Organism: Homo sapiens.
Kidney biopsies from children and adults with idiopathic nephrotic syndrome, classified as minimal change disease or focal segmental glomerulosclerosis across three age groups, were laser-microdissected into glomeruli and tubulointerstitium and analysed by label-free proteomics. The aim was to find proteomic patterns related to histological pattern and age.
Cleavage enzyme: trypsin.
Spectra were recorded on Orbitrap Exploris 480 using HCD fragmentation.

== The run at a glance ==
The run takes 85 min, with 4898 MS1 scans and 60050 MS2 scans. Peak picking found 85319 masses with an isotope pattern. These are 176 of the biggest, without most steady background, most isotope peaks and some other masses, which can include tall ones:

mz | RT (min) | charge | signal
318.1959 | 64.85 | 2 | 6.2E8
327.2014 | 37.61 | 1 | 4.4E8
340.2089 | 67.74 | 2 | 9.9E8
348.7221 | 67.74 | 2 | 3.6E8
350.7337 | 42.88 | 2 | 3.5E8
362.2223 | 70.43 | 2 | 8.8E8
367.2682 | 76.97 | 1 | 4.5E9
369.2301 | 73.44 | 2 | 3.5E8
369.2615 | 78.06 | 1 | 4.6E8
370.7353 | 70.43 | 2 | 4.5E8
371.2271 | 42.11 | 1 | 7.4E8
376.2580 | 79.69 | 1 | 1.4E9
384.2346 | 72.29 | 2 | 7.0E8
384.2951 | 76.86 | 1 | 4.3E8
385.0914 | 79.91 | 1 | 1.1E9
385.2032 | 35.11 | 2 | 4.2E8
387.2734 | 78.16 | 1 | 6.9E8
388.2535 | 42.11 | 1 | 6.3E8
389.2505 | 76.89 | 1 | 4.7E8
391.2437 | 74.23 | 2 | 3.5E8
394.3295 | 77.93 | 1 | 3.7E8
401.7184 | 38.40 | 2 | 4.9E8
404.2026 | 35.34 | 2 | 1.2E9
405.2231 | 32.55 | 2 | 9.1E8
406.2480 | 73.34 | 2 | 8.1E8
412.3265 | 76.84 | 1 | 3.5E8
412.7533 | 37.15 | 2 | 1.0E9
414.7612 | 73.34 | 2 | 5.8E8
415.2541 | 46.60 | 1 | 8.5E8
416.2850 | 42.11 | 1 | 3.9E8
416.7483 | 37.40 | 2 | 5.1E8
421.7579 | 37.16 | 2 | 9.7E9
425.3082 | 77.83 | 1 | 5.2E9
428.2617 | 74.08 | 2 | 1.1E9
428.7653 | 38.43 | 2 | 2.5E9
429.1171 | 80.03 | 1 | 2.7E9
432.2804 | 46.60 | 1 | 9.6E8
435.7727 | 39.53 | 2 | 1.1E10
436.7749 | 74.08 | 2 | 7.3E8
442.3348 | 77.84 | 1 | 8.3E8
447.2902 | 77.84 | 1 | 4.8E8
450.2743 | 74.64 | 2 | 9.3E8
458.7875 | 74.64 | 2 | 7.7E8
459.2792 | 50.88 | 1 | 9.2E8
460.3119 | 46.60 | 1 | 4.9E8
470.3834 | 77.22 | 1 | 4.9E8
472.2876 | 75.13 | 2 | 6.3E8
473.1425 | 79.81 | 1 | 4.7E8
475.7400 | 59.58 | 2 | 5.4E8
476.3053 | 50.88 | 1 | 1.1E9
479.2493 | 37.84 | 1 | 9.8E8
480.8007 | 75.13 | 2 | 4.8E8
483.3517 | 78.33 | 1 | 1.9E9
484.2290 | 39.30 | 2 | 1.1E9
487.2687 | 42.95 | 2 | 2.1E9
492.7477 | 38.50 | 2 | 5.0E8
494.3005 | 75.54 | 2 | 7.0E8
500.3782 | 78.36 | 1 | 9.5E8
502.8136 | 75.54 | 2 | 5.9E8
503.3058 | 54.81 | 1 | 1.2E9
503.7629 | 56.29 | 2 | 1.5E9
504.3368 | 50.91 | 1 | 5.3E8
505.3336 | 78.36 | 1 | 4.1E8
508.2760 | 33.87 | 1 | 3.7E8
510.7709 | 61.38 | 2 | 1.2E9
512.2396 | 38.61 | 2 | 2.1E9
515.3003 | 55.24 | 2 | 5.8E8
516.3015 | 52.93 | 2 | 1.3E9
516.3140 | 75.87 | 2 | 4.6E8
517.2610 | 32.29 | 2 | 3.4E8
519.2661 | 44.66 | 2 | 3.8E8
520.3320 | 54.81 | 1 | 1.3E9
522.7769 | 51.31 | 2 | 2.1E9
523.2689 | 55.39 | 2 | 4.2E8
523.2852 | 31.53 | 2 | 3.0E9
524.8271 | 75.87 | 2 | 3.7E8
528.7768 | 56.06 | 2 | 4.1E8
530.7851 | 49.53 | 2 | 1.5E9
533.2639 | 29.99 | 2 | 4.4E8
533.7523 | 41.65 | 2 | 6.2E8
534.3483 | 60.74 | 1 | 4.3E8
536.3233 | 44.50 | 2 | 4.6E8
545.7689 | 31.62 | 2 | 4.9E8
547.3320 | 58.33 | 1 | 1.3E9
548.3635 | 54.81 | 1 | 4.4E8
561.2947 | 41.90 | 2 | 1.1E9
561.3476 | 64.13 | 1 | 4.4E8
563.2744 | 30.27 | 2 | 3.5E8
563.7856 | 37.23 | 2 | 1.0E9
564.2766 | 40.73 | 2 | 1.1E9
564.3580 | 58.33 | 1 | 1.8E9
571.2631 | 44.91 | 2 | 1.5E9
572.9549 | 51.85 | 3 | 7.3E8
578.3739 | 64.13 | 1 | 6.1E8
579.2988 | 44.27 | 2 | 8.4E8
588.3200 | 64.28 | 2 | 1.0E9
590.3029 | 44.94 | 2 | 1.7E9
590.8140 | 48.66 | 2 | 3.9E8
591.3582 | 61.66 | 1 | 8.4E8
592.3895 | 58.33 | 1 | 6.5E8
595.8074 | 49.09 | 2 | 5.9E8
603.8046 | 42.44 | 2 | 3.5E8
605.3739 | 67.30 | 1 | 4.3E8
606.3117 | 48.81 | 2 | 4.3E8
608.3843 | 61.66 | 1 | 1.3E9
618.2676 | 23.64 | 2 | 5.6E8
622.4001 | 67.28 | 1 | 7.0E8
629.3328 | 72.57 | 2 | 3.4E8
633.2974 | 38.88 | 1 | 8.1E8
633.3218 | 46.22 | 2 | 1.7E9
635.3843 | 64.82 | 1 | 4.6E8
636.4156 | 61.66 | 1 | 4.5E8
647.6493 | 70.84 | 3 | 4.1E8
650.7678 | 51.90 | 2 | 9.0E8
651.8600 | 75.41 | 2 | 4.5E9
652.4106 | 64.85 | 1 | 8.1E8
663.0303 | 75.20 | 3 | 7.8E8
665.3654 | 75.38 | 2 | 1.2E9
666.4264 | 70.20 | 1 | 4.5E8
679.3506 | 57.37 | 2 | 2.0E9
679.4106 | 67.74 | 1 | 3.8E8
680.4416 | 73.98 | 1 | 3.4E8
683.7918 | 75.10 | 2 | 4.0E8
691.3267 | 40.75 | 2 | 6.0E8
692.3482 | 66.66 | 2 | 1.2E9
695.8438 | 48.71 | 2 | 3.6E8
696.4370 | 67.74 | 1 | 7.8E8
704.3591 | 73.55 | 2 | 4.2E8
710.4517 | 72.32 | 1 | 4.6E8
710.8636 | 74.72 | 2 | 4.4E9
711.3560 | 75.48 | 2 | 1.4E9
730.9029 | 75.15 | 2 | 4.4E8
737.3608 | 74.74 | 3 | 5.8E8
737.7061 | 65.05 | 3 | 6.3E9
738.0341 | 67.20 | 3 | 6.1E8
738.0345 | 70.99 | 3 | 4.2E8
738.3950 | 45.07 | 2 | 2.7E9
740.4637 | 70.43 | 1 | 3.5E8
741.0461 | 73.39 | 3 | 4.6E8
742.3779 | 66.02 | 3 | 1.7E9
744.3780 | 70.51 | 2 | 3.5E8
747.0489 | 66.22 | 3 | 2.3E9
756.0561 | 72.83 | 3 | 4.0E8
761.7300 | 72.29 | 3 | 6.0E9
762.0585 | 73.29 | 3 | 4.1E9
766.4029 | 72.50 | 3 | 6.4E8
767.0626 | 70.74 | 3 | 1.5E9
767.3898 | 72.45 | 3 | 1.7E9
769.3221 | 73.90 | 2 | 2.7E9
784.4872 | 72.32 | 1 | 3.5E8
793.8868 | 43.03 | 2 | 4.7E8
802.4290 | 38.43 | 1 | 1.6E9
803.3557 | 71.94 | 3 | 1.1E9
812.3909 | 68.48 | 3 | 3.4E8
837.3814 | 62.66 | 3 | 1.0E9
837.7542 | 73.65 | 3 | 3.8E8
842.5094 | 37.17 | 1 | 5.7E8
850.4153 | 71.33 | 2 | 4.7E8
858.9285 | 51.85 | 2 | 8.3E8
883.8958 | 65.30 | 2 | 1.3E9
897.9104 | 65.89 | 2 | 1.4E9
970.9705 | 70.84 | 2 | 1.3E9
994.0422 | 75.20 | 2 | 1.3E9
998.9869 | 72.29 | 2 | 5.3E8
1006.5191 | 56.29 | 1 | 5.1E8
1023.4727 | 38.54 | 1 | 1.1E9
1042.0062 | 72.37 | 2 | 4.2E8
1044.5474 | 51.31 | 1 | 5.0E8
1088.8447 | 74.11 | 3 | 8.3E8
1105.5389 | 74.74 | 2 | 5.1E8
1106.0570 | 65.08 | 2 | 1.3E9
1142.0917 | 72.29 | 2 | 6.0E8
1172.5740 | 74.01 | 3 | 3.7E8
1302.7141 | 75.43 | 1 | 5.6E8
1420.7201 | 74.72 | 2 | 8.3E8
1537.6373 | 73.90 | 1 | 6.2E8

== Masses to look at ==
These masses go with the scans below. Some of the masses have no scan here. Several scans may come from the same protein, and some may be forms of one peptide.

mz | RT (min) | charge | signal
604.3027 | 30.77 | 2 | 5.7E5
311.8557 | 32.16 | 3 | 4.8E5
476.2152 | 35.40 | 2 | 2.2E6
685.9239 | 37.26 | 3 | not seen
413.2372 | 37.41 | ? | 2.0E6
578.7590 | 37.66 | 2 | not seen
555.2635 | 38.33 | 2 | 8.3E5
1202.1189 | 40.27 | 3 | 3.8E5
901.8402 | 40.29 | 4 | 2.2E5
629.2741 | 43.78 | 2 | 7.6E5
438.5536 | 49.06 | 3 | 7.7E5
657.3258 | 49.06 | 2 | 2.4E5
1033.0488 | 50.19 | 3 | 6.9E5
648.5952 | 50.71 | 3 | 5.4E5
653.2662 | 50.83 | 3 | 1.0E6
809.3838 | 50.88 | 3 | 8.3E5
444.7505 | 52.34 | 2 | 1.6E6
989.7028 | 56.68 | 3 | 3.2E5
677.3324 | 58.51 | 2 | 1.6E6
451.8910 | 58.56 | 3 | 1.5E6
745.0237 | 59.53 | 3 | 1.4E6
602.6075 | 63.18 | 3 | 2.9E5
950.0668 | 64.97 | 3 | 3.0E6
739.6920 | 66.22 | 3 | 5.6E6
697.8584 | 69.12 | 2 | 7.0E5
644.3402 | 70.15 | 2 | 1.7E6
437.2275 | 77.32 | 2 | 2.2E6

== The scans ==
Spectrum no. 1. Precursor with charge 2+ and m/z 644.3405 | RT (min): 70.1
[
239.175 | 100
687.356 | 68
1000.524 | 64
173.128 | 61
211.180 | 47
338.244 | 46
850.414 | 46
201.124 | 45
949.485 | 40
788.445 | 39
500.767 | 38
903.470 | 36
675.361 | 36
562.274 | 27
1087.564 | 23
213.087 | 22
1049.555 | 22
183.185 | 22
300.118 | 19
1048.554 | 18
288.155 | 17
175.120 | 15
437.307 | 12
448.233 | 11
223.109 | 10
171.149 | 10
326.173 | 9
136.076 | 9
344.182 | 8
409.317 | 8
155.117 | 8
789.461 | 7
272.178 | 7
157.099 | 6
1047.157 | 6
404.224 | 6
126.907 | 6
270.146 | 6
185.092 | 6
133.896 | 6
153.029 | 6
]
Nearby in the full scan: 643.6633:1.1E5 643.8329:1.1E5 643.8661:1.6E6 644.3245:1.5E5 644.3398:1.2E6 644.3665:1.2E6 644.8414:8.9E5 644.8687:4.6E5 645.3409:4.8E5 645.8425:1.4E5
Peak assignments: {"y8": 1000.524, "a2": 173.128, "b2": 201.124, "y6": 788.445, "y8^2+": 500.767, "y7": 903.470, "y5": 675.361, "y4": 562.274, "y9": 1087.564, "int. PD": 213.087, "int. SPD": 300.118, "b3": 288.155, "y1": 175.120, "y3": 448.233, "int. PDL": 326.173, "int. SP-CO": 157.099, "b3-H2O": 270.146, "int. SP": 185.092}
Sequences that fit:
#1 SLSPDLLNC[Carbamidomethyl]LR (prob. 0.99)
Protein: Low-density lipoprotein receptor-related protein 2 (LRP2, P98164)

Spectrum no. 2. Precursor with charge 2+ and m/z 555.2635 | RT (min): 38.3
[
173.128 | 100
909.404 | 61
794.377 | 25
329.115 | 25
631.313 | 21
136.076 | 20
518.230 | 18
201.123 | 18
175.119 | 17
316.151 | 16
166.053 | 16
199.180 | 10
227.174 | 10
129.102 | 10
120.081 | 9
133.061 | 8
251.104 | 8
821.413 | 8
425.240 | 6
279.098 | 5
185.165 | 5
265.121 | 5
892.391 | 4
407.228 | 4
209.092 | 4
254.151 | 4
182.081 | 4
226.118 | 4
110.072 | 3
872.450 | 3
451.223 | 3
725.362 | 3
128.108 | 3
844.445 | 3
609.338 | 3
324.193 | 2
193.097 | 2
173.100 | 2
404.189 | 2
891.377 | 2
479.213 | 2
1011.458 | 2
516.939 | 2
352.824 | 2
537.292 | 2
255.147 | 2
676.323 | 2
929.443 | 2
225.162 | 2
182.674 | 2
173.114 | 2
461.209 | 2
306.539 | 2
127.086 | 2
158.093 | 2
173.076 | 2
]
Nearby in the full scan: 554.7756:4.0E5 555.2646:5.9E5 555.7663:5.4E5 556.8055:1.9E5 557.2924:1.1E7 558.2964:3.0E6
Peak assignments: {"a2": 173.128, "y7": 909.404, "y6": 794.377, "y5": 631.313, "immonium Y": 136.076, "y4": 518.230, "b2": 201.123, "y1": 175.119, "b3": 316.151, "y4-NH3^2+": 251.104, "int. DY": 279.098, "y7-NH3": 892.391, "y3": 404.189, "b4": 479.213, "b4-H2O": 461.209, "y1-NH3": 158.093}
Sequences that fit:
#1 SIDYLNNDR (prob. 0.99)
Protein: Low-density lipoprotein receptor-related protein 2 (LRP2, P98164)

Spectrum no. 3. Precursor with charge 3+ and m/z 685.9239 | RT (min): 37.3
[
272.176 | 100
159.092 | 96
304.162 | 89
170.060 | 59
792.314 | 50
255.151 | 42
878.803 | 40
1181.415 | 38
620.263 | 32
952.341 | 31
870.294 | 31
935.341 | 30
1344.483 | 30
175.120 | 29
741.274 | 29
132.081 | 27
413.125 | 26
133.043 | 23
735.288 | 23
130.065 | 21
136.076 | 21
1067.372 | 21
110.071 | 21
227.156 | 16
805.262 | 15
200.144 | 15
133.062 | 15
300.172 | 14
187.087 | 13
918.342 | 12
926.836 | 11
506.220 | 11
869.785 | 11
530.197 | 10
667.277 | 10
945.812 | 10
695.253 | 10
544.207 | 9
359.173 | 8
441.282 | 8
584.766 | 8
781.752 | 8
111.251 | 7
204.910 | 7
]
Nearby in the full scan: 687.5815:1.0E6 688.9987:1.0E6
Peak assignments: {"a2": 272.176, "immonium W": 159.092, "y2": 304.162, "y7": 792.314, "y14^2+": 878.803, "y10": 1181.415, "y5": 620.263, "y8": 952.341, "y14-NH3^2+": 870.294, "y15^2+": 935.341, "y11": 1344.483, "y1": 175.120, "y12^2+": 741.274, "int. C[Carbamidomethyl]DH": 413.125, "immonium C(cam)": 133.043, "y6": 735.288, "immonium Y": 136.076, "y9": 1067.372, "immonium H": 110.071, "b2": 300.172, "y15-NH3^2+": 926.836, "y4": 506.220, "y14-H2O^2+": 869.785, "int. DHYN": 530.197, "b8-NH3^2+": 544.207}
Sequences that fit:
#1 WIC[Carbamidomethyl]DHYNDC[Carbamidomethyl]GDNSDER (prob. 0.99)
Protein: Low-density lipoprotein receptor-related protein 2 (LRP2, P98164)

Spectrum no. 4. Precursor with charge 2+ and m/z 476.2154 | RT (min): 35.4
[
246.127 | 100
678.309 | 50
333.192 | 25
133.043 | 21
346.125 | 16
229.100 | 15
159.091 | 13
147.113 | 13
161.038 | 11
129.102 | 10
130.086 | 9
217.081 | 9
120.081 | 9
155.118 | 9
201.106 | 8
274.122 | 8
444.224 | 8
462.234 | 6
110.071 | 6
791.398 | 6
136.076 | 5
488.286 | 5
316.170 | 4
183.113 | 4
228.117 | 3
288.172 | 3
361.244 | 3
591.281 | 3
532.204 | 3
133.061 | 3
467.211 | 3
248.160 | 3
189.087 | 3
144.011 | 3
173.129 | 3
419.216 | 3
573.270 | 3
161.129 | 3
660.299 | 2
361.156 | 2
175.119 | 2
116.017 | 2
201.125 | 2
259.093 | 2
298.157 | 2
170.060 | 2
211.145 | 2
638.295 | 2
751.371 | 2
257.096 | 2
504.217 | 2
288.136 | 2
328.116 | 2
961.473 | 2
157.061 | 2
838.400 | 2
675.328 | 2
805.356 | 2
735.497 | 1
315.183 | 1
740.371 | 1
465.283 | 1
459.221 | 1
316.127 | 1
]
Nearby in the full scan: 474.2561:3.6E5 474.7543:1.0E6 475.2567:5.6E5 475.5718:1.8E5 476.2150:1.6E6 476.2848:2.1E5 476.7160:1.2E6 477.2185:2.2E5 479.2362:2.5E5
Peak assignments: {"a2": 246.127, "y5": 678.309, "y2": 333.192, "a1": 133.043, "int. SEE": 346.125, "immonium W": 159.091, "y1": 147.113, "y1-H2O": 129.102, "y1-NH3": 130.086, "int. SE": 217.081, "b2": 274.122, "y3-H2O": 444.224, "y3": 462.234, "y6": 791.398, "y2-NH3": 316.170, "int. IS-H2O": 183.113, "y4": 591.281, "int. SEEW": 532.204, "p-H2O^2+": 467.211, "int. SE-CO": 189.087, "int. IS-CO": 173.129, "y4-H2O": 573.270, "y5-H2O": 660.299, "b3": 361.156, "int. IS": 201.125, "int. EE": 259.093, "int. EW-CO": 288.136, "int. SEE-H2O": 328.116, "y2-H2O": 315.183, "int. EW": 316.127}
Sequences that fit:
#1 C[Carbamidomethyl]ISEEWK (prob. 0.99)
Protein: Low-density lipoprotein receptor-related protein 2 (LRP2, P98164)

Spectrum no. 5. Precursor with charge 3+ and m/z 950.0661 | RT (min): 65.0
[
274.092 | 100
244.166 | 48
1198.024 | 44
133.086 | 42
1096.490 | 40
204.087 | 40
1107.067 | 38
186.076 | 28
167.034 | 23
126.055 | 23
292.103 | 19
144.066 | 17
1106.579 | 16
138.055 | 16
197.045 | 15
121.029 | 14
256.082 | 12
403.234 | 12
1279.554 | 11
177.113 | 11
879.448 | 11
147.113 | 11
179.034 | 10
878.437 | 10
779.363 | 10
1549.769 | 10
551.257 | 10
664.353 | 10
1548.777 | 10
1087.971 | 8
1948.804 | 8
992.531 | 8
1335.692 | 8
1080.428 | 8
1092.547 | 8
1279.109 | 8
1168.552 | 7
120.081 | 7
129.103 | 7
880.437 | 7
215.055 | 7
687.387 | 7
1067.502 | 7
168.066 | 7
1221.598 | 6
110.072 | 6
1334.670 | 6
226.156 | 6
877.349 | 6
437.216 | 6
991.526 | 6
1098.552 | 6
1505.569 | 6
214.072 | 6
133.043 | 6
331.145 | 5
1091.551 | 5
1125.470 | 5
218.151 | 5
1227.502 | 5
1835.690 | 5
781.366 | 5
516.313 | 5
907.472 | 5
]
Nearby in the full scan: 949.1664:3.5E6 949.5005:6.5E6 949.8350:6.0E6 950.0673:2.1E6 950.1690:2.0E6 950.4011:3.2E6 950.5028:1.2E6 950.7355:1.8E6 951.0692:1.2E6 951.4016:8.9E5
Peak assignments: {"oxonium NeuAc-H2O": 274.092, "y2": 244.166, "Y1^2+": 1198.024, "Y0^2+": 1096.490, "oxonium HexNAc": 204.087, "oxonium HexNAc-H2O": 186.076, "oxonium NeuAc": 292.103, "oxonium HexNAc fragment": 144.066, "oxonium HexNAc fragment": 138.055, "y1": 147.113, "b16": 1948.804, "y10": 1168.552, "immonium F": 120.081, "y1-H2O": 129.103, "y6": 687.387, "y9": 1067.502, "oxonium HexNAc-2H2O": 168.066, "y2-H2O": 226.156, "b7": 877.349, "b12": 1505.569, "immonium C(cam)": 133.043, "int. GLC[Carbamidomethyl]": 331.145, "b9": 1125.470, "y8": 907.472}
Sequences that fit:
#1 RTC[Carbamidomethyl]SENEFTC[Carbamidomethyl]GYGLC[Carbamidomethyl]IPK + O-linked sugar of composition HexNAc1Hex1NeuAc1 (+656.228 Da) (site open) (prob. 0.90)
Protein: Low-density lipoprotein receptor-related protein 2 (LRP2, P98164)

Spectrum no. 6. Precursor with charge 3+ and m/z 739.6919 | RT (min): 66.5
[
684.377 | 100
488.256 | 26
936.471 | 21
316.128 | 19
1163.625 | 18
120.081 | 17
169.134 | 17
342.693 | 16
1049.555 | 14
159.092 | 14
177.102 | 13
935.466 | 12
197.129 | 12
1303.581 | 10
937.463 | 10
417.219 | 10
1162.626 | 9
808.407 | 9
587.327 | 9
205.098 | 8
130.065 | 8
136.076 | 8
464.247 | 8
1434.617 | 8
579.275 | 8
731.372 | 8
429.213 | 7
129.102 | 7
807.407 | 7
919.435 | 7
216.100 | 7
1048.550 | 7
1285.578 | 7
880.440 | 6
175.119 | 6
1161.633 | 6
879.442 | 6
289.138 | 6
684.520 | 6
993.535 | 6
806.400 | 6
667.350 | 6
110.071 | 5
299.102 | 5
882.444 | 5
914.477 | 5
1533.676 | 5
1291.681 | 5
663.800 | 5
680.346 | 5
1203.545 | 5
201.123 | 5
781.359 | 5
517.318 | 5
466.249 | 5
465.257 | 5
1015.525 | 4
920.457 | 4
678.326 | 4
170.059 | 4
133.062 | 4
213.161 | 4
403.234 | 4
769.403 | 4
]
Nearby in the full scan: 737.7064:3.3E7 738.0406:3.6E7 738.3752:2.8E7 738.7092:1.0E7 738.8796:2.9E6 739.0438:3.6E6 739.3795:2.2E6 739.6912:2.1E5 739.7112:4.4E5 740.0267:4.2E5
Peak assignments: {"y7": 684.377, "y5": 488.256, "immonium F": 120.081, "int. VP-CO": 169.134, "y7^2+": 342.693, "a2": 177.102, "int. VP": 197.129, "b12": 1303.581, "y4": 417.219, "y6": 587.327, "b2": 205.098, "b13": 1434.617, "b12-H2O": 1285.578, "y1": 175.119, "y7-NH3": 667.350, "immonium H": 110.071, "y9": 914.477, "b14": 1533.676, "int. SL": 201.123, "y10": 1015.525}
Sequences that fit:
#1 GFSLELSDHSETMVPVAGQGR (prob. 0.90)
Protein: Low-density lipoprotein receptor-related protein 2 (LRP2, P98164)
Looks chimeric with: WELLQQVDTSTR, 2+, precursor 738.38. Ions: b2 316.128, b3 429.213, y4 464.247, y5 579.275, y7 806.400

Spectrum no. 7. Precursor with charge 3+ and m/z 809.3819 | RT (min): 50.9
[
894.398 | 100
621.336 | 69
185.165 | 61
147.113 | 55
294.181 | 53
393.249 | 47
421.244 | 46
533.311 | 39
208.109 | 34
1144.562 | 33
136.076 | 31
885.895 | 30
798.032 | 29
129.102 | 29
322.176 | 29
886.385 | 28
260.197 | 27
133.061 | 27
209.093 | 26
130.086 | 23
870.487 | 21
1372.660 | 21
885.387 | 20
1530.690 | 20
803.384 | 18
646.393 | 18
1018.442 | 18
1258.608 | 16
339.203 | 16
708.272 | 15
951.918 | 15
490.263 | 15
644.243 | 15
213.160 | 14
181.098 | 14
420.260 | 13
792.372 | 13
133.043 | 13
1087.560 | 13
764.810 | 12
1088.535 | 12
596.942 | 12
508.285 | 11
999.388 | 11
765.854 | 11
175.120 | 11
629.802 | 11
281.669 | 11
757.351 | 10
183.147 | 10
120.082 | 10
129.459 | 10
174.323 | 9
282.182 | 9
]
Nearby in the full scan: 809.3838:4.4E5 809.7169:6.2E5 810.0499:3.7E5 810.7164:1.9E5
Peak assignments: {"y16^2+": 894.398, "b6-H2O": 621.336, "int. IV-CO": 185.165, "y1": 147.113, "b4-NH3": 421.244, "y4": 533.311, "b2-H2O": 208.109, "y10": 1144.562, "y16-NH3^2+": 885.895, "y1-H2O": 129.102, "b3-NH3": 322.176, "y2": 260.197, "b2-NH3": 209.093, "y1-NH3": 130.086, "y7": 870.487, "y12": 1372.660, "y16-H2O^2+": 885.387, "y14": 1530.690, "p-H2O^3+": 803.384, "y5": 646.393, "b19-H2O^2+": 1018.442, "y11": 1258.608, "b3": 339.203, "int. PC[Carbamidomethyl]GTNN": 644.243, "int. IV": 213.160, "b4-H2O": 420.260, "immonium C(cam)": 133.043, "y9": 1087.560, "b5-NH3": 508.285, "y14^2+": 765.854, "y11^2+": 629.802, "y14-NH3^2+": 757.351}
Sequences that fit:
#1 QPIVSNPC[Carbamidomethyl]GTNNGGC[Carbamidomethyl]SHLC[Carbamidomethyl]LIK (prob. 0.99)
Protein: Low-density lipoprotein receptor-related protein 2 (LRP2, P98164)

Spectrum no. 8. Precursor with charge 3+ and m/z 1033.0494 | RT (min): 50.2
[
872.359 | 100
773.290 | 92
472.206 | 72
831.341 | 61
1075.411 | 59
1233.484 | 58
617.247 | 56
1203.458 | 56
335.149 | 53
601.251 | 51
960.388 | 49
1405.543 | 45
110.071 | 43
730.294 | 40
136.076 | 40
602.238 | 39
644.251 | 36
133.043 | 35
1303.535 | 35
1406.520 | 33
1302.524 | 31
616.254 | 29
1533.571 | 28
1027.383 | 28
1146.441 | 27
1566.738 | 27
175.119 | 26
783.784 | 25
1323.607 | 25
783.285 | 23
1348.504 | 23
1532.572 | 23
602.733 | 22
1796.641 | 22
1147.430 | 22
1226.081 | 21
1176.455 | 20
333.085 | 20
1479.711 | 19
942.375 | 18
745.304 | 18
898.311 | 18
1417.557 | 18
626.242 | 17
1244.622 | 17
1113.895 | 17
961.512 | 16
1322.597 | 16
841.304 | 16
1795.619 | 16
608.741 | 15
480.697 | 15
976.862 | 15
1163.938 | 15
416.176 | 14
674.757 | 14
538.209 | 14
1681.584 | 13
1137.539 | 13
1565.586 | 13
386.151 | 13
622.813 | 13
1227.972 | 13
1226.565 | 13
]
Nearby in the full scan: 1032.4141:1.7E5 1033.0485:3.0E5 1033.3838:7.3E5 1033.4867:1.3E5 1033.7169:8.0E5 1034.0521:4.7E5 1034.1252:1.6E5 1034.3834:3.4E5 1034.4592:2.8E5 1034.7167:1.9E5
Peak assignments: {"b7": 872.359, "b6": 773.290, "y3": 472.206, "y6": 831.341, "y8": 1075.411, "y10": 1233.484, "y10^2+": 617.247, "b10": 1203.458, "y2": 335.149, "y4": 601.251, "y7": 960.388, "y12": 1405.543, "immonium H": 110.071, "y5": 730.294, "immonium Y": 136.076, "b10^2+": 602.238, "b5": 644.251, "immonium C(cam)": 133.043, "b11 isotope": 1303.535, "b11": 1302.524, "a5": 616.254, "b13 isotope": 1533.571, "p-NH3^3+": 1027.383, "b9": 1146.441, "y1": 175.119, "y13^2+ isotope": 783.784, "y13^2+": 783.285, "y11": 1348.504, "b13": 1532.572, "y9": 1176.455, "int. DC[Carbamidomethyl]G": 333.085, "y7-H2O": 942.375, "y15^2+": 898.311, "b12": 1417.557, "b5-H2O": 626.242, "y15": 1795.619, "y7^2+": 480.697, "y6^2+": 416.176, "y11^2+": 674.757, "y8^2+": 538.209}
Sequences that fit:
#1 C[Pyro-carbamidomethyl]IYSHEVC[Carbamidomethyl]NGVDDC[Carbamidomethyl]GDGTDETEEHC[Carbamidomethyl]R (prob. 0.70)
Protein: Low-density lipoprotein receptor-related protein 2 (LRP2, P98164), if the peptide is right

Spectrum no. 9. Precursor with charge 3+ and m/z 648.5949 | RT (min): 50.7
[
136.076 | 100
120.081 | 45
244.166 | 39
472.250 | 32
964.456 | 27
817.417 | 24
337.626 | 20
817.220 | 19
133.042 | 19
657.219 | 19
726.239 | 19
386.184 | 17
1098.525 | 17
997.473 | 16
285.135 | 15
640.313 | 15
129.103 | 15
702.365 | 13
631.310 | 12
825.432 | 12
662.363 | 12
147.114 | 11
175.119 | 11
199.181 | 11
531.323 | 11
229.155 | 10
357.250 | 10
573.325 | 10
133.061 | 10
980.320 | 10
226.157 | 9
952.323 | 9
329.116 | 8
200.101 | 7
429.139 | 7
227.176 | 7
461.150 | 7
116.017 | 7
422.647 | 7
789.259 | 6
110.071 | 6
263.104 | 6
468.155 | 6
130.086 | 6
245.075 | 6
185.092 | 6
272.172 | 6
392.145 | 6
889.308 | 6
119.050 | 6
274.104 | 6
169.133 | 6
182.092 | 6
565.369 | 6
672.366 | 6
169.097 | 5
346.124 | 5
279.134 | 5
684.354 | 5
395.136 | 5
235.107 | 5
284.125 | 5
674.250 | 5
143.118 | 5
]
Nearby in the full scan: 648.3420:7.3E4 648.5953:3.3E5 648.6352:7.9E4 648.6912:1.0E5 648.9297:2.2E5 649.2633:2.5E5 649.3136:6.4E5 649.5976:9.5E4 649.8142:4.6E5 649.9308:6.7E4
Peak assignments: {"immonium Y": 136.076, "immonium F": 120.081, "y2": 244.166, "y8": 964.456, "a1": 133.042, "b6": 657.219, "y1-H2O": 129.103, "y6": 702.365, "y1": 147.114, "y3": 357.250, "y5": 573.325, "b8": 980.320, "y2-H2O": 226.157, "a8": 952.323, "b6^2+": 329.116, "b3": 429.139, "int. DETD": 461.150, "immonium H": 110.071, "int. FD": 263.104, "b4-H2O": 468.155, "y1-NH3": 130.086, "int. DE": 245.075, "int. FDE": 392.145, "int. DET": 346.124, "y6-H2O": 684.354, "int. FD-CO": 235.107}
Sequences that fit:
#1 C[Carbamidomethyl]MHGGNC[Carbamidomethyl]YFDETDLPK (prob. 0.99)
Protein: Low-density lipoprotein receptor-related protein 2 (LRP2, P98164)

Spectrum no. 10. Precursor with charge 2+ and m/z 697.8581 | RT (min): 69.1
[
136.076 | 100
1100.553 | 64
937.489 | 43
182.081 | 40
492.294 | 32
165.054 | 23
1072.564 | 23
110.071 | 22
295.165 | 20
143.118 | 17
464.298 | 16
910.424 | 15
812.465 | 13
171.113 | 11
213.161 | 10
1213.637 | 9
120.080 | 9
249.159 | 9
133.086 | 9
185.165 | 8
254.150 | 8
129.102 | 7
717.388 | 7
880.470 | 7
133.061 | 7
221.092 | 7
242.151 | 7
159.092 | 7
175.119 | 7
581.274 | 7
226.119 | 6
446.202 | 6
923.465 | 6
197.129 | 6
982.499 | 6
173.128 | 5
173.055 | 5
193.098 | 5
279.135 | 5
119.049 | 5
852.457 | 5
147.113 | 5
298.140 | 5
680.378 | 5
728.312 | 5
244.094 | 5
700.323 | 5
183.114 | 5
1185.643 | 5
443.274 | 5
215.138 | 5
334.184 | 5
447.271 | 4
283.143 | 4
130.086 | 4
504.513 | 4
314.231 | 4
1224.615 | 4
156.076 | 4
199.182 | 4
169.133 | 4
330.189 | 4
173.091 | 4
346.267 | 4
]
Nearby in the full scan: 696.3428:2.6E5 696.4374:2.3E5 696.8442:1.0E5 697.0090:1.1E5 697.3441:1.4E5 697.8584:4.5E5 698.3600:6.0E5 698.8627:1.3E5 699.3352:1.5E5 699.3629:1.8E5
Peak assignments: {"immonium Y": 136.076, "b10": 1100.553, "b9": 937.489, "y1": 182.081, "b5": 492.294, "a10": 1072.564, "immonium H": 110.071, "y2": 295.165, "a2": 143.118, "a5": 464.298, "b2": 171.113, "b11": 1213.637, "b8": 880.470, "int. YG": 221.092, "b3": 242.151, "int. PQ": 226.119, "int. PQYG": 446.202, "int. YG-CO": 193.098, "a11": 1185.643, "y10": 1224.615}
Sequences that fit:
#1 GLALHPQYGYLY (prob. 0.99)
Protein: Low-density lipoprotein receptor-related protein 2 (LRP2, P98164)

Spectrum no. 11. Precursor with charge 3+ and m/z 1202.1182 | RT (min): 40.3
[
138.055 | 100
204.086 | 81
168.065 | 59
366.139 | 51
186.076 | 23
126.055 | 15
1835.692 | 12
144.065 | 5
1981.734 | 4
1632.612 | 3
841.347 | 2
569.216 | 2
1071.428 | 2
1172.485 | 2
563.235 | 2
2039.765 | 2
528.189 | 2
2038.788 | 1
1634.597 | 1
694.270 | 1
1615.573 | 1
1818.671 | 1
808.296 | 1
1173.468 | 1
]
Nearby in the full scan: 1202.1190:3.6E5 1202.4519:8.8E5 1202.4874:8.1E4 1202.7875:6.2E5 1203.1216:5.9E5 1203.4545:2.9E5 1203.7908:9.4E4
Peak assignments: {"oxonium HexNAc fragment": 138.055, "oxonium HexNAc": 204.086, "oxonium HexNAc-2H2O": 168.065, "oxonium HexHexNAc": 366.139, "oxonium HexNAc-H2O": 186.076, "Y1": 1835.692, "oxonium HexNAc fragment": 144.065, "Y1+Fuc": 1981.734, "Y0": 1632.612, "y6": 841.347, "y8": 1071.428, "y9": 1172.485, "y4": 563.235, "oxonium Hex2HexNAc": 528.189, "Y2": 2038.788, "y5": 694.270}
Sequences that fit:
#1 DC[Carbamidomethyl]N[Glycan:HexNAc5Hex5Fuc1]ATTEFMC[Carbamidomethyl]NNR (prob. 0.90)
Protein: Low-density lipoprotein receptor-related protein 2 (LRP2, P98164)

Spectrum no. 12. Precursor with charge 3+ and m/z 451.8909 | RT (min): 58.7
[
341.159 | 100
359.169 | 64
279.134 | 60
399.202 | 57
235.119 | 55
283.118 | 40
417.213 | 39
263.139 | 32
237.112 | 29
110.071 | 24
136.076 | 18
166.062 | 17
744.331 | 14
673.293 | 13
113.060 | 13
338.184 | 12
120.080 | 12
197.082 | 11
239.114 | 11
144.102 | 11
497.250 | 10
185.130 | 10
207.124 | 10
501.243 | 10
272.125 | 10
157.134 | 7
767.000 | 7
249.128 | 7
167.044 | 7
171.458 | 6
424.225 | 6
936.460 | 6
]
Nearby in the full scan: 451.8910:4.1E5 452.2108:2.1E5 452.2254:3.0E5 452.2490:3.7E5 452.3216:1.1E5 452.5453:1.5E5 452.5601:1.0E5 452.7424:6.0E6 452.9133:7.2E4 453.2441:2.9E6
Peak assignments: {"y2": 263.139, "immonium H": 110.071, "immonium Y": 136.076, "b7": 744.331, "b6": 673.293, "b3": 338.184, "immonium F": 120.080, "b2": 239.114, "y4": 497.250, "b4": 501.243, "y4^2+": 249.128, "b9-H2O": 936.460}
Sequences that fit:
#1 HTVYDGALPHPF (prob. 0.99)
Protein: Low-density lipoprotein receptor-related protein 2 (LRP2, P98164)

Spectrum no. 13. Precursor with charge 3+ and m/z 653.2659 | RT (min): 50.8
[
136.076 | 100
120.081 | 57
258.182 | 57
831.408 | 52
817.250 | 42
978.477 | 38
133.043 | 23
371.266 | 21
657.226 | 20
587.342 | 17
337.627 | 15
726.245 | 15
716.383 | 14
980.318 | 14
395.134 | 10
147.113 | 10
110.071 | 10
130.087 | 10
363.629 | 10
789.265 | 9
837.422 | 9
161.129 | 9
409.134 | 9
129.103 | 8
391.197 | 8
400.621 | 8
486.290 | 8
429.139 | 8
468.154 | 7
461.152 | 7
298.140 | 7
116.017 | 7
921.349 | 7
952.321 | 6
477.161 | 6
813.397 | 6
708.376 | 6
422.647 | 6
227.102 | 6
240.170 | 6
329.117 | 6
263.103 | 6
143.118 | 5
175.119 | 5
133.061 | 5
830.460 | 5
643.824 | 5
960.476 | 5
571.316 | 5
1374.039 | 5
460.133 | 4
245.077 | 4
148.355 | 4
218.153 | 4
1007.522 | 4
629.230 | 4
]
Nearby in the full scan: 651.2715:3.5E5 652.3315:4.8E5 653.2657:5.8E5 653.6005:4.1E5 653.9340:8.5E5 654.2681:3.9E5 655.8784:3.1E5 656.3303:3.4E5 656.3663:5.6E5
Peak assignments: no assignments
Sequences that fit: none found

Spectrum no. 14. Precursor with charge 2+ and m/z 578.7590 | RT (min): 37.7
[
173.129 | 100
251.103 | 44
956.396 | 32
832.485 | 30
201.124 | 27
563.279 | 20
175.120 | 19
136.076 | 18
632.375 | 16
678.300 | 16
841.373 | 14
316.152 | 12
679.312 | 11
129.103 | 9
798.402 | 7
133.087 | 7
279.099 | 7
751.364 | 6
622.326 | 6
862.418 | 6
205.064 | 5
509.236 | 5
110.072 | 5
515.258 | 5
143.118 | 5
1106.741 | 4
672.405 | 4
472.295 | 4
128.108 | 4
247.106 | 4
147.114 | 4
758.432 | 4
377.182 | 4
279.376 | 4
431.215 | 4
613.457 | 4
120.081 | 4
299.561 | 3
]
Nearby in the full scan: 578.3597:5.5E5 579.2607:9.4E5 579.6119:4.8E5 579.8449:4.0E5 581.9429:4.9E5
Peak assignments: {"a2": 173.129, "int. DY-CO": 251.103, "y8": 956.396, "b2": 201.124, "y5": 563.279, "y1": 175.120, "immonium Y": 136.076, "y6": 678.300, "y7": 841.373, "b3": 316.152, "int. DY": 279.099, "y3": 377.182}
Sequences that fit:
#1 SLDYDSVSDR (prob. 0.99)
Protein: Low-density lipoprotein receptor-related protein 2 (LRP2, P98164)

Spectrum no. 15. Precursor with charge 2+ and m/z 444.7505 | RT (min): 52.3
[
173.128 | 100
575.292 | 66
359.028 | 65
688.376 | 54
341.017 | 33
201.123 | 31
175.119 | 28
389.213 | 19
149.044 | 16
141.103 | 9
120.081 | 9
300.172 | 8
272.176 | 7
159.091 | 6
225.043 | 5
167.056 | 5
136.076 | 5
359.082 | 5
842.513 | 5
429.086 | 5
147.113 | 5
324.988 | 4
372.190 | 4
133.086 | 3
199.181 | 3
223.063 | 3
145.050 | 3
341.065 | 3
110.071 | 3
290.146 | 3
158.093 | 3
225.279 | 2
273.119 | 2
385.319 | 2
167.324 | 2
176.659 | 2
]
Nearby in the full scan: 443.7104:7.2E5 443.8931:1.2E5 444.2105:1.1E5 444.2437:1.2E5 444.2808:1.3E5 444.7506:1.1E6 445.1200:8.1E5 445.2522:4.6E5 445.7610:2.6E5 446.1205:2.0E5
Peak assignments: {"a2": 173.128, "y4": 575.292, "y5": 688.376, "b2": 201.123, "y1": 175.119, "y3": 389.213, "int. IW": 300.172, "int. IW-CO": 272.176, "immonium W": 159.091, "y3-NH3": 372.190, "y2": 290.146, "y1-NH3": 158.093, "y2-NH3": 273.119}
Sequences that fit:
#1 SIIWVDR (prob. 0.99)
Protein: Low-density lipoprotein receptor-related protein 2 (LRP2, P98164)

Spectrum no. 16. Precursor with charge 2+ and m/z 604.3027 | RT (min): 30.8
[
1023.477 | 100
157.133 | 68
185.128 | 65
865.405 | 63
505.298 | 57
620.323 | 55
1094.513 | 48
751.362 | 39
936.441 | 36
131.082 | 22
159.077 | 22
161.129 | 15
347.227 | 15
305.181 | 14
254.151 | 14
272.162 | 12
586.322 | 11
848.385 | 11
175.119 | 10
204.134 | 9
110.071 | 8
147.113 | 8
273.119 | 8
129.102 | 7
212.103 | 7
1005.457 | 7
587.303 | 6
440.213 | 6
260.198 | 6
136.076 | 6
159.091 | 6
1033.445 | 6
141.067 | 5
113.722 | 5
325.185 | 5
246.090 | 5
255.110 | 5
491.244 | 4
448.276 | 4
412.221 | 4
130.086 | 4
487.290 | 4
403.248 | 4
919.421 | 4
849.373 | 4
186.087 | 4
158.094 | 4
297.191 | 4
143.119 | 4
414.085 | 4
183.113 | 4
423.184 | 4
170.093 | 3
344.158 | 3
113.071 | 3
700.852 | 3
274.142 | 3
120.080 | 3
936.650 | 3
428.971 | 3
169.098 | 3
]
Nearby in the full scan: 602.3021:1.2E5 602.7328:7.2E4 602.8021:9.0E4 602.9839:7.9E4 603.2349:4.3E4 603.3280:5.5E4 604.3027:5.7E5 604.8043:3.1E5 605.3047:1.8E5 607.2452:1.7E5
Peak assignments: no assignments
Sequences that fit: no peptide assigned

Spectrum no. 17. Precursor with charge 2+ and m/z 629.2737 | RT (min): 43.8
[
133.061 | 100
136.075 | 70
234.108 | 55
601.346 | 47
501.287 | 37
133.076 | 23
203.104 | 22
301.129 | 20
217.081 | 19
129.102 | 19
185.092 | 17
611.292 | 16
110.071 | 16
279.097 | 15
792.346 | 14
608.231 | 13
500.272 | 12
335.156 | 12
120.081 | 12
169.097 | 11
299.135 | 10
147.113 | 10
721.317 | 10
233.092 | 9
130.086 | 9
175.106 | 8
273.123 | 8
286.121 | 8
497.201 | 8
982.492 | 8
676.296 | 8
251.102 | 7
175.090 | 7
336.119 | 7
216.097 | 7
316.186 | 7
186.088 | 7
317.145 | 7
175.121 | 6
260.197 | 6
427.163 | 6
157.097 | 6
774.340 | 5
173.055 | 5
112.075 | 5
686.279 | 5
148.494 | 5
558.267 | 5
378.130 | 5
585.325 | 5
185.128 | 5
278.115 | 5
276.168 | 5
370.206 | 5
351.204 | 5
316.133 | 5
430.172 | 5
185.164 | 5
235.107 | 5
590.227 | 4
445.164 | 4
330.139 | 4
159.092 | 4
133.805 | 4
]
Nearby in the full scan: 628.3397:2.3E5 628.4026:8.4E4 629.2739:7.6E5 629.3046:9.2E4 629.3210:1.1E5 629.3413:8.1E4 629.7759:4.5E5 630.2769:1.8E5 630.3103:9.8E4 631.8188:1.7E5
Peak assignments: {"y1": 133.061, "immonium Y": 136.075, "y2": 234.108, "int. TT": 203.104, "y2-NH3": 217.081, "int. TT-H2O": 185.092, "b2": 279.097, "b8": 792.346, "b6": 608.231, "y3": 335.156, "b7": 721.317, "int. TT-CO": 175.106, "a2": 251.102, "b3": 336.119, "y2-H2O": 216.097, "int. GQ": 186.088, "y3-H2O": 317.145, "b8-H2O": 774.340, "int. DG": 173.055, "int. IA": 185.128, "int. GQIA": 370.206, "int. GSGQ": 330.139}
Sequences that fit:
#1 YDGSGQIAMTTN (prob. 0.99)
Protein: Low-density lipoprotein receptor-related protein 2 (LRP2, P98164)

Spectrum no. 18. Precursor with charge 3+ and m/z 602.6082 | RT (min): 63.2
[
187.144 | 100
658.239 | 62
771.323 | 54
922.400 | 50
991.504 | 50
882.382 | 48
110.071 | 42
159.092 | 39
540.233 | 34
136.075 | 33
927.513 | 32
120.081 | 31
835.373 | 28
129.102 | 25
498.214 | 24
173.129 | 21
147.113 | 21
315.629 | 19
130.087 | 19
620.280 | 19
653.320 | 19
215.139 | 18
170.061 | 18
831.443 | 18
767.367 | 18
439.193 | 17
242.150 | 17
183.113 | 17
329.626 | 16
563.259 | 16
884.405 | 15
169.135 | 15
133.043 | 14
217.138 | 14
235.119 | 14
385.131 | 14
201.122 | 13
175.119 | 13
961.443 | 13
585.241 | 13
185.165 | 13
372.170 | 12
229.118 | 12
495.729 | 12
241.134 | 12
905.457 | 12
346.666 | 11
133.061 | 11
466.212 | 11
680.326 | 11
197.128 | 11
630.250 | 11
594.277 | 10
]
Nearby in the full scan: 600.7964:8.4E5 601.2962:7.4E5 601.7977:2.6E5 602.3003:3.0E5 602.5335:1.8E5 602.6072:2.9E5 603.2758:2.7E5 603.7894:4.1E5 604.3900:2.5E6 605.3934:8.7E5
Peak assignments: {"b5": 658.239, "b6": 771.323, "y8": 922.400, "immonium H": 110.071, "immonium Y": 136.075, "immonium F": 120.081, "y7": 835.373, "b4": 498.214, "y5": 620.280, "b5^2+": 329.626, "y4": 563.259, "b7": 884.405, "a1": 133.043, "b3": 385.131, "y3": 466.212, "a5": 630.250}
Sequences that fit:
#1 C[Carbamidomethyl]SHLC[Carbamidomethyl]LLSSQGPHFY (prob. 0.99)
Protein: Low-density lipoprotein receptor-related protein 2 (LRP2, P98164)

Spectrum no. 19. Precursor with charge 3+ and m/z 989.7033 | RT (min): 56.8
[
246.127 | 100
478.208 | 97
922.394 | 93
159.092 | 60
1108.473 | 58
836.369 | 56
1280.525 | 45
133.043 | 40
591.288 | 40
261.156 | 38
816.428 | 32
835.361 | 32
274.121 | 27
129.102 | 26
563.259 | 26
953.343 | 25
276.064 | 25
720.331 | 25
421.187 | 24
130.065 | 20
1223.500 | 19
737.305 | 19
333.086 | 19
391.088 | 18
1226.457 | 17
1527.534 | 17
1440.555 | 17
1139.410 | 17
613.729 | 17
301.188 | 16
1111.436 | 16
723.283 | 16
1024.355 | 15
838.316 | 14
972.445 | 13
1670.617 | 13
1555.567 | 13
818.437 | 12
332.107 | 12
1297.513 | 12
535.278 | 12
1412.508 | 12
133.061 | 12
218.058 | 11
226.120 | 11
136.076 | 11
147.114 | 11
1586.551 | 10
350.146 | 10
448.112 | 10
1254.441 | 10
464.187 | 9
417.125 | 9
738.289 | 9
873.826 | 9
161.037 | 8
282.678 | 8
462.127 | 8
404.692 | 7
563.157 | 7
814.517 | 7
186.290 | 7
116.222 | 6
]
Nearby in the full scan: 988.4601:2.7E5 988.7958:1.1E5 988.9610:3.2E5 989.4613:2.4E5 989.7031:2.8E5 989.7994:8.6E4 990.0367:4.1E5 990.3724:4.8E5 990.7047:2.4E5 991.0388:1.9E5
Peak assignments: {"a2": 246.127, "y4": 478.208, "y8": 922.394, "immonium W": 159.092, "y9": 1108.473, "b7": 836.369, "y11": 1280.525, "a1": 133.043, "y5": 591.288, "y2": 261.156, "y7": 835.361, "b2": 274.121, "y1-H2O": 129.102, "int. PHDNV": 563.259, "int. C[Carbamidomethyl]D": 276.064, "y6": 720.331, "y3": 421.187, "y10": 1223.500, "b6": 737.305, "int. DC[Carbamidomethyl]G": 333.086, "b10": 1226.457, "b13": 1527.534, "y12": 1440.555, "b10^2+": 613.729, "b9": 1111.436, "int. PHDNVC[Carbamidomethyl]": 723.283, "y14": 1670.617, "y13": 1555.567, "int. SDE": 332.107, "b11": 1297.513, "b12": 1412.508, "int. C[Carbamidomethyl]G": 218.058, "y1": 147.114, "int. PHD": 350.146, "int. DDC[Carbamidomethyl]G": 448.112, "int. PHDN": 464.187, "int. DDAD": 417.125, "int. C[Carbamidomethyl]DDA": 462.127}
Sequences that fit:
#1 C[Carbamidomethyl]IPHDNVC[Carbamidomethyl]DDADDC[Carbamidomethyl]GDWSDELGC[Carbamidomethyl]NK (prob. 0.99)
Protein: Low-density lipoprotein receptor-related protein 2 (LRP2, P98164)

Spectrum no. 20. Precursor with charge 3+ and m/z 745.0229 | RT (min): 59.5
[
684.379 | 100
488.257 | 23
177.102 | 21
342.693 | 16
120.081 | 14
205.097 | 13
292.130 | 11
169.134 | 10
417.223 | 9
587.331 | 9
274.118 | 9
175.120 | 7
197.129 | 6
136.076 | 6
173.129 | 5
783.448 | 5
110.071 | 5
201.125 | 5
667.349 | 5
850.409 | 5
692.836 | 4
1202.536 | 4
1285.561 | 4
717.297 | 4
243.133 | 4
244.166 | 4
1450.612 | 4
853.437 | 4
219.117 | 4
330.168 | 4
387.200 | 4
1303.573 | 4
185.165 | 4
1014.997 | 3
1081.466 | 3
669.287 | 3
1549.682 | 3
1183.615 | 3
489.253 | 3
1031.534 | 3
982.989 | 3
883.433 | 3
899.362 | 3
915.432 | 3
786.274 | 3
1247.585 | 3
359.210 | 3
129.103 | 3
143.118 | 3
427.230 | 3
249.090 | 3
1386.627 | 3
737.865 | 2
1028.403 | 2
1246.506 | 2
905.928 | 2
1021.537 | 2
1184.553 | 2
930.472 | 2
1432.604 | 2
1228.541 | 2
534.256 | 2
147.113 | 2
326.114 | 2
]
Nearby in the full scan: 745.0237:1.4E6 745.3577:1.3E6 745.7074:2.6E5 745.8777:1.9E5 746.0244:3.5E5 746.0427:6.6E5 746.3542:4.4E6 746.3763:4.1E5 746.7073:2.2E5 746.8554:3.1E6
Compared with scan 6, the neutral mass is about 15.99 Da heavier. The peaks in common include that scan's b2, b12, y1, y4, y5, y6, y7 and y7^2+. Shifted by that mass: scan 6's b13 to 1450.612, b14 to 1549.682, y9 to 930.472, y10 to 1031.534.
Peak assignments: {"y7": 684.379, "y5": 488.257, "a2": 177.102, "y7^2+": 342.693, "immonium F": 120.081, "b2": 205.097, "b3": 292.130, "int. VP-CO": 169.134, "y4": 417.223, "y6": 587.331, "b3-H2O": 274.118, "y1": 175.120, "int. VP": 197.129, "int. SL-CO": 173.129, "y8": 783.448, "immonium H": 110.071, "int. SL": 201.125, "y7-NH3": 667.349, "y16^2+": 850.409, "y13^2+": 692.836, "b11": 1202.536, "b12-H2O": 1285.561, "int. LE": 243.133, "b13": 1450.612, "int. SLE": 330.168, "b4-H2O": 387.200, "b12": 1303.573, "y19^2+": 1014.997, "b14": 1549.682, "y12-CH4SO": 1183.615, "y10": 1031.534, "y19-CH4SO^2+": 982.989, "y12": 1247.585, "int. TM[Oxidation]": 249.090, "b13-CH4SO": 1386.627, "y17-H2O^2+": 905.928, "y9": 930.472, "b13-H2O": 1432.604, "b5": 534.256}
Sequences that fit:
#1 GFSLELSDHSETM[Oxidation]VPVAGQGR (prob. 0.99)
Protein: Low-density lipoprotein receptor-related protein 2 (LRP2, P98164)

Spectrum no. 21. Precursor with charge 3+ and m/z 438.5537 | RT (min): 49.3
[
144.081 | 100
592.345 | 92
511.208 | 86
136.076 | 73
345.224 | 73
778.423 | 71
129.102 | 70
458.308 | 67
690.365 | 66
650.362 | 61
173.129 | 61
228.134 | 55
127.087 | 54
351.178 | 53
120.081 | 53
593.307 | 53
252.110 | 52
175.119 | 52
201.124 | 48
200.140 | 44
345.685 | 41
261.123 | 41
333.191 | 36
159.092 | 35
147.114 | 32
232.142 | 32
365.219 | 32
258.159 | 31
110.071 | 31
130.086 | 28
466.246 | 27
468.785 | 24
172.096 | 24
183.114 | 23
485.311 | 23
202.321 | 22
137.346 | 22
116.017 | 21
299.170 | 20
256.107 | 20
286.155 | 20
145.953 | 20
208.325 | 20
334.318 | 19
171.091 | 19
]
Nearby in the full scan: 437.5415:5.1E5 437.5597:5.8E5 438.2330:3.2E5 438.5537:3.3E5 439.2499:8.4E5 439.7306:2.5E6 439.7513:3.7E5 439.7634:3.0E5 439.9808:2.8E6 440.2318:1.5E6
Peak assignments: {"b4": 511.208, "immonium Y": 136.076, "y1-H2O": 129.102, "y5": 690.365, "b3": 351.178, "y4": 593.307, "b2": 252.110, "y5^2+": 345.685, "y2": 333.191, "immonium W": 159.092, "y1": 147.114, "immonium H": 110.071, "y1-NH3": 130.086, "b4^2+": 256.107}
Sequences that fit:
#1 NHVC[Carbamidomethyl]IPPYWK (prob. 0.99)
Protein: Low-density lipoprotein receptor-related protein 2 (LRP2, P98164)

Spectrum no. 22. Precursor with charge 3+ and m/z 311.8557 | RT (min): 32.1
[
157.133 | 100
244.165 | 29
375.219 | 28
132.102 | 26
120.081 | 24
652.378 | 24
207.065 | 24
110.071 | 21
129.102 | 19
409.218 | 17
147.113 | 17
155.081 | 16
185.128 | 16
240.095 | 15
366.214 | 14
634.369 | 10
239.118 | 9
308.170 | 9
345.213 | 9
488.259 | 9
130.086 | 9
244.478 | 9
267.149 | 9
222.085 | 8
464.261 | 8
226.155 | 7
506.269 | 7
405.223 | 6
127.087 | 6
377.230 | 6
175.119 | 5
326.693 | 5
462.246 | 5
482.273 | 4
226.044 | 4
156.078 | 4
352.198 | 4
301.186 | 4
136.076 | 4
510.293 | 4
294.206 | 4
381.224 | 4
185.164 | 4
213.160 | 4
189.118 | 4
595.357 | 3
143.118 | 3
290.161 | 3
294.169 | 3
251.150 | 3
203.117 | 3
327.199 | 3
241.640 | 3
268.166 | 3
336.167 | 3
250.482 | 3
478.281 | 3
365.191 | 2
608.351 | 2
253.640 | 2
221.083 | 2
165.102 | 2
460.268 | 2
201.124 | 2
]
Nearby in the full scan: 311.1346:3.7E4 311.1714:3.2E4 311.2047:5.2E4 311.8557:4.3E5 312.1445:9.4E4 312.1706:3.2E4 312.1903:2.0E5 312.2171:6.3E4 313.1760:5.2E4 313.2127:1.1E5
Peak assignments: {"a2": 157.133, "y2": 244.165, "y7^2+": 375.219, "y6": 652.378, "immonium H": 110.071, "y1-H2O": 129.102, "int. GLHT": 409.218, "y1": 147.113, "int. PG": 155.081, "b2": 185.128, "y7-H2O^2+": 366.214, "y6-H2O": 634.369, "int. GLH": 308.170, "y3": 345.213, "y1-NH3": 130.086, "y4-H2O": 464.261, "y2-H2O": 226.155, "int. PGLHT": 506.269, "int. PGLH": 405.223, "int. PG-CO": 127.087, "y6^2+": 326.693, "y4": 482.273, "int. LHT": 352.198, "y5": 595.357, "int. LH": 251.150, "y3-H2O": 327.199, "y4^2+": 241.640, "int. LPG": 268.166, "int. HTP": 336.167, "y7^3+": 250.482}
Sequences that fit:
#1 ALPGLHTPK (prob. 0.99)
Protein: Low-density lipoprotein receptor-related protein 2 (LRP2, P98164)

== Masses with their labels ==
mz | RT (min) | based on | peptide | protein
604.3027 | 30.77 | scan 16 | no label | -
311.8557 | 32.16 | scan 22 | ALPGLHTPK | LRP2
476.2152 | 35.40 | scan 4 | C[Carbamidomethyl]ISEEWK | LRP2
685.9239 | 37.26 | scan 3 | WIC[Carbamidomethyl]DHYNDC[Carbamidomethyl]GDNSDER | LRP2
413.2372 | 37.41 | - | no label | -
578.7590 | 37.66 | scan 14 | SLDYDSVSDR | LRP2
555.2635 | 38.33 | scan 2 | SIDYLNNDR | LRP2
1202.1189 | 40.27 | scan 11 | DC[Carbamidomethyl]N[Glycan:HexNAc5Hex5Fuc1]ATTEFMC[Carbamidomethyl]NNR | LRP2
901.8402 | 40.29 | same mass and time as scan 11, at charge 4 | DC[Carbamidomethyl]N[Glycan:HexNAc5Hex5Fuc1]ATTEFMC[Carbamidomethyl]NNR | LRP2
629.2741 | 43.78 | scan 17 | YDGSGQIAMTTN | LRP2
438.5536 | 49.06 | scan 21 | NHVC[Carbamidomethyl]IPPYWK | LRP2
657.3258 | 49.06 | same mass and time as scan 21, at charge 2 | NHVC[Carbamidomethyl]IPPYWK | LRP2
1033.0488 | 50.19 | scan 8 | C[Pyro-carbamidomethyl]IYSHEVC[Carbamidomethyl]NGVDDC[Carbamidomethyl]GDGTDETEEHC[Carbamidomethyl]R (uncertain) | LRP2, if the peptide is right
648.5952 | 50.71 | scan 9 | C[Carbamidomethyl]MHGGNC[Carbamidomethyl]YFDETDLPK | LRP2
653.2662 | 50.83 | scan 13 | no label | -
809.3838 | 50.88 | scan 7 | QPIVSNPC[Carbamidomethyl]GTNNGGC[Carbamidomethyl]SHLC[Carbamidomethyl]LIK | LRP2
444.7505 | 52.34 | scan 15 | SIIWVDR | LRP2
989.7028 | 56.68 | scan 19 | C[Carbamidomethyl]IPHDNVC[Carbamidomethyl]DDADDC[Carbamidomethyl]GDWSDELGC[Carbamidomethyl]NK | LRP2
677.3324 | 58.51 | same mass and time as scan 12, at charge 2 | HTVYDGALPHPF | LRP2
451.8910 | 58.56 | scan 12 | HTVYDGALPHPF | LRP2
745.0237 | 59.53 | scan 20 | GFSLELSDHSETM[Oxidation]VPVAGQGR | LRP2
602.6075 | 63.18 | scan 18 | C[Carbamidomethyl]SHLC[Carbamidomethyl]LLSSQGPHFY | LRP2
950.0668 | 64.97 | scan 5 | RTC[Carbamidomethyl]SENEFTC[Carbamidomethyl]GYGLC[Carbamidomethyl]IPK plus O-linked sugar of composition HexNAc1Hex1NeuAc1 (+656.228 Da), site not determined | LRP2
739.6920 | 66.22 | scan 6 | GFSLELSDHSETMVPVAGQGR | LRP2
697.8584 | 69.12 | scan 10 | GLALHPQYGYLY | LRP2
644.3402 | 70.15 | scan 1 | SLSPDLLNC[Carbamidomethyl]LR | LRP2
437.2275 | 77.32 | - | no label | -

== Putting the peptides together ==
- Scans 1, 2, 3, 4, 5, 6, 7, 9, 10, 11, 12, 14, 15, 17, 18, 19, 20, 21 and 22: 18 peptides of Low-density lipoprotein receptor-related protein 2 (LRP2, P98164). These scans cover residues 1709-1723, 1732-1742, 2075-2095, 2289-2295, 2359-2367, 2423-2432, 2621-2632, 2712-2718, 2779-2791, 2991-3008, 3325-3336, 3400-3411, 3462-3483, 3776-3791, 3851-3860, 3940-3964, 4235-4243 and 4383-4398 of its 4655 residues. Scan 8 may belong here too.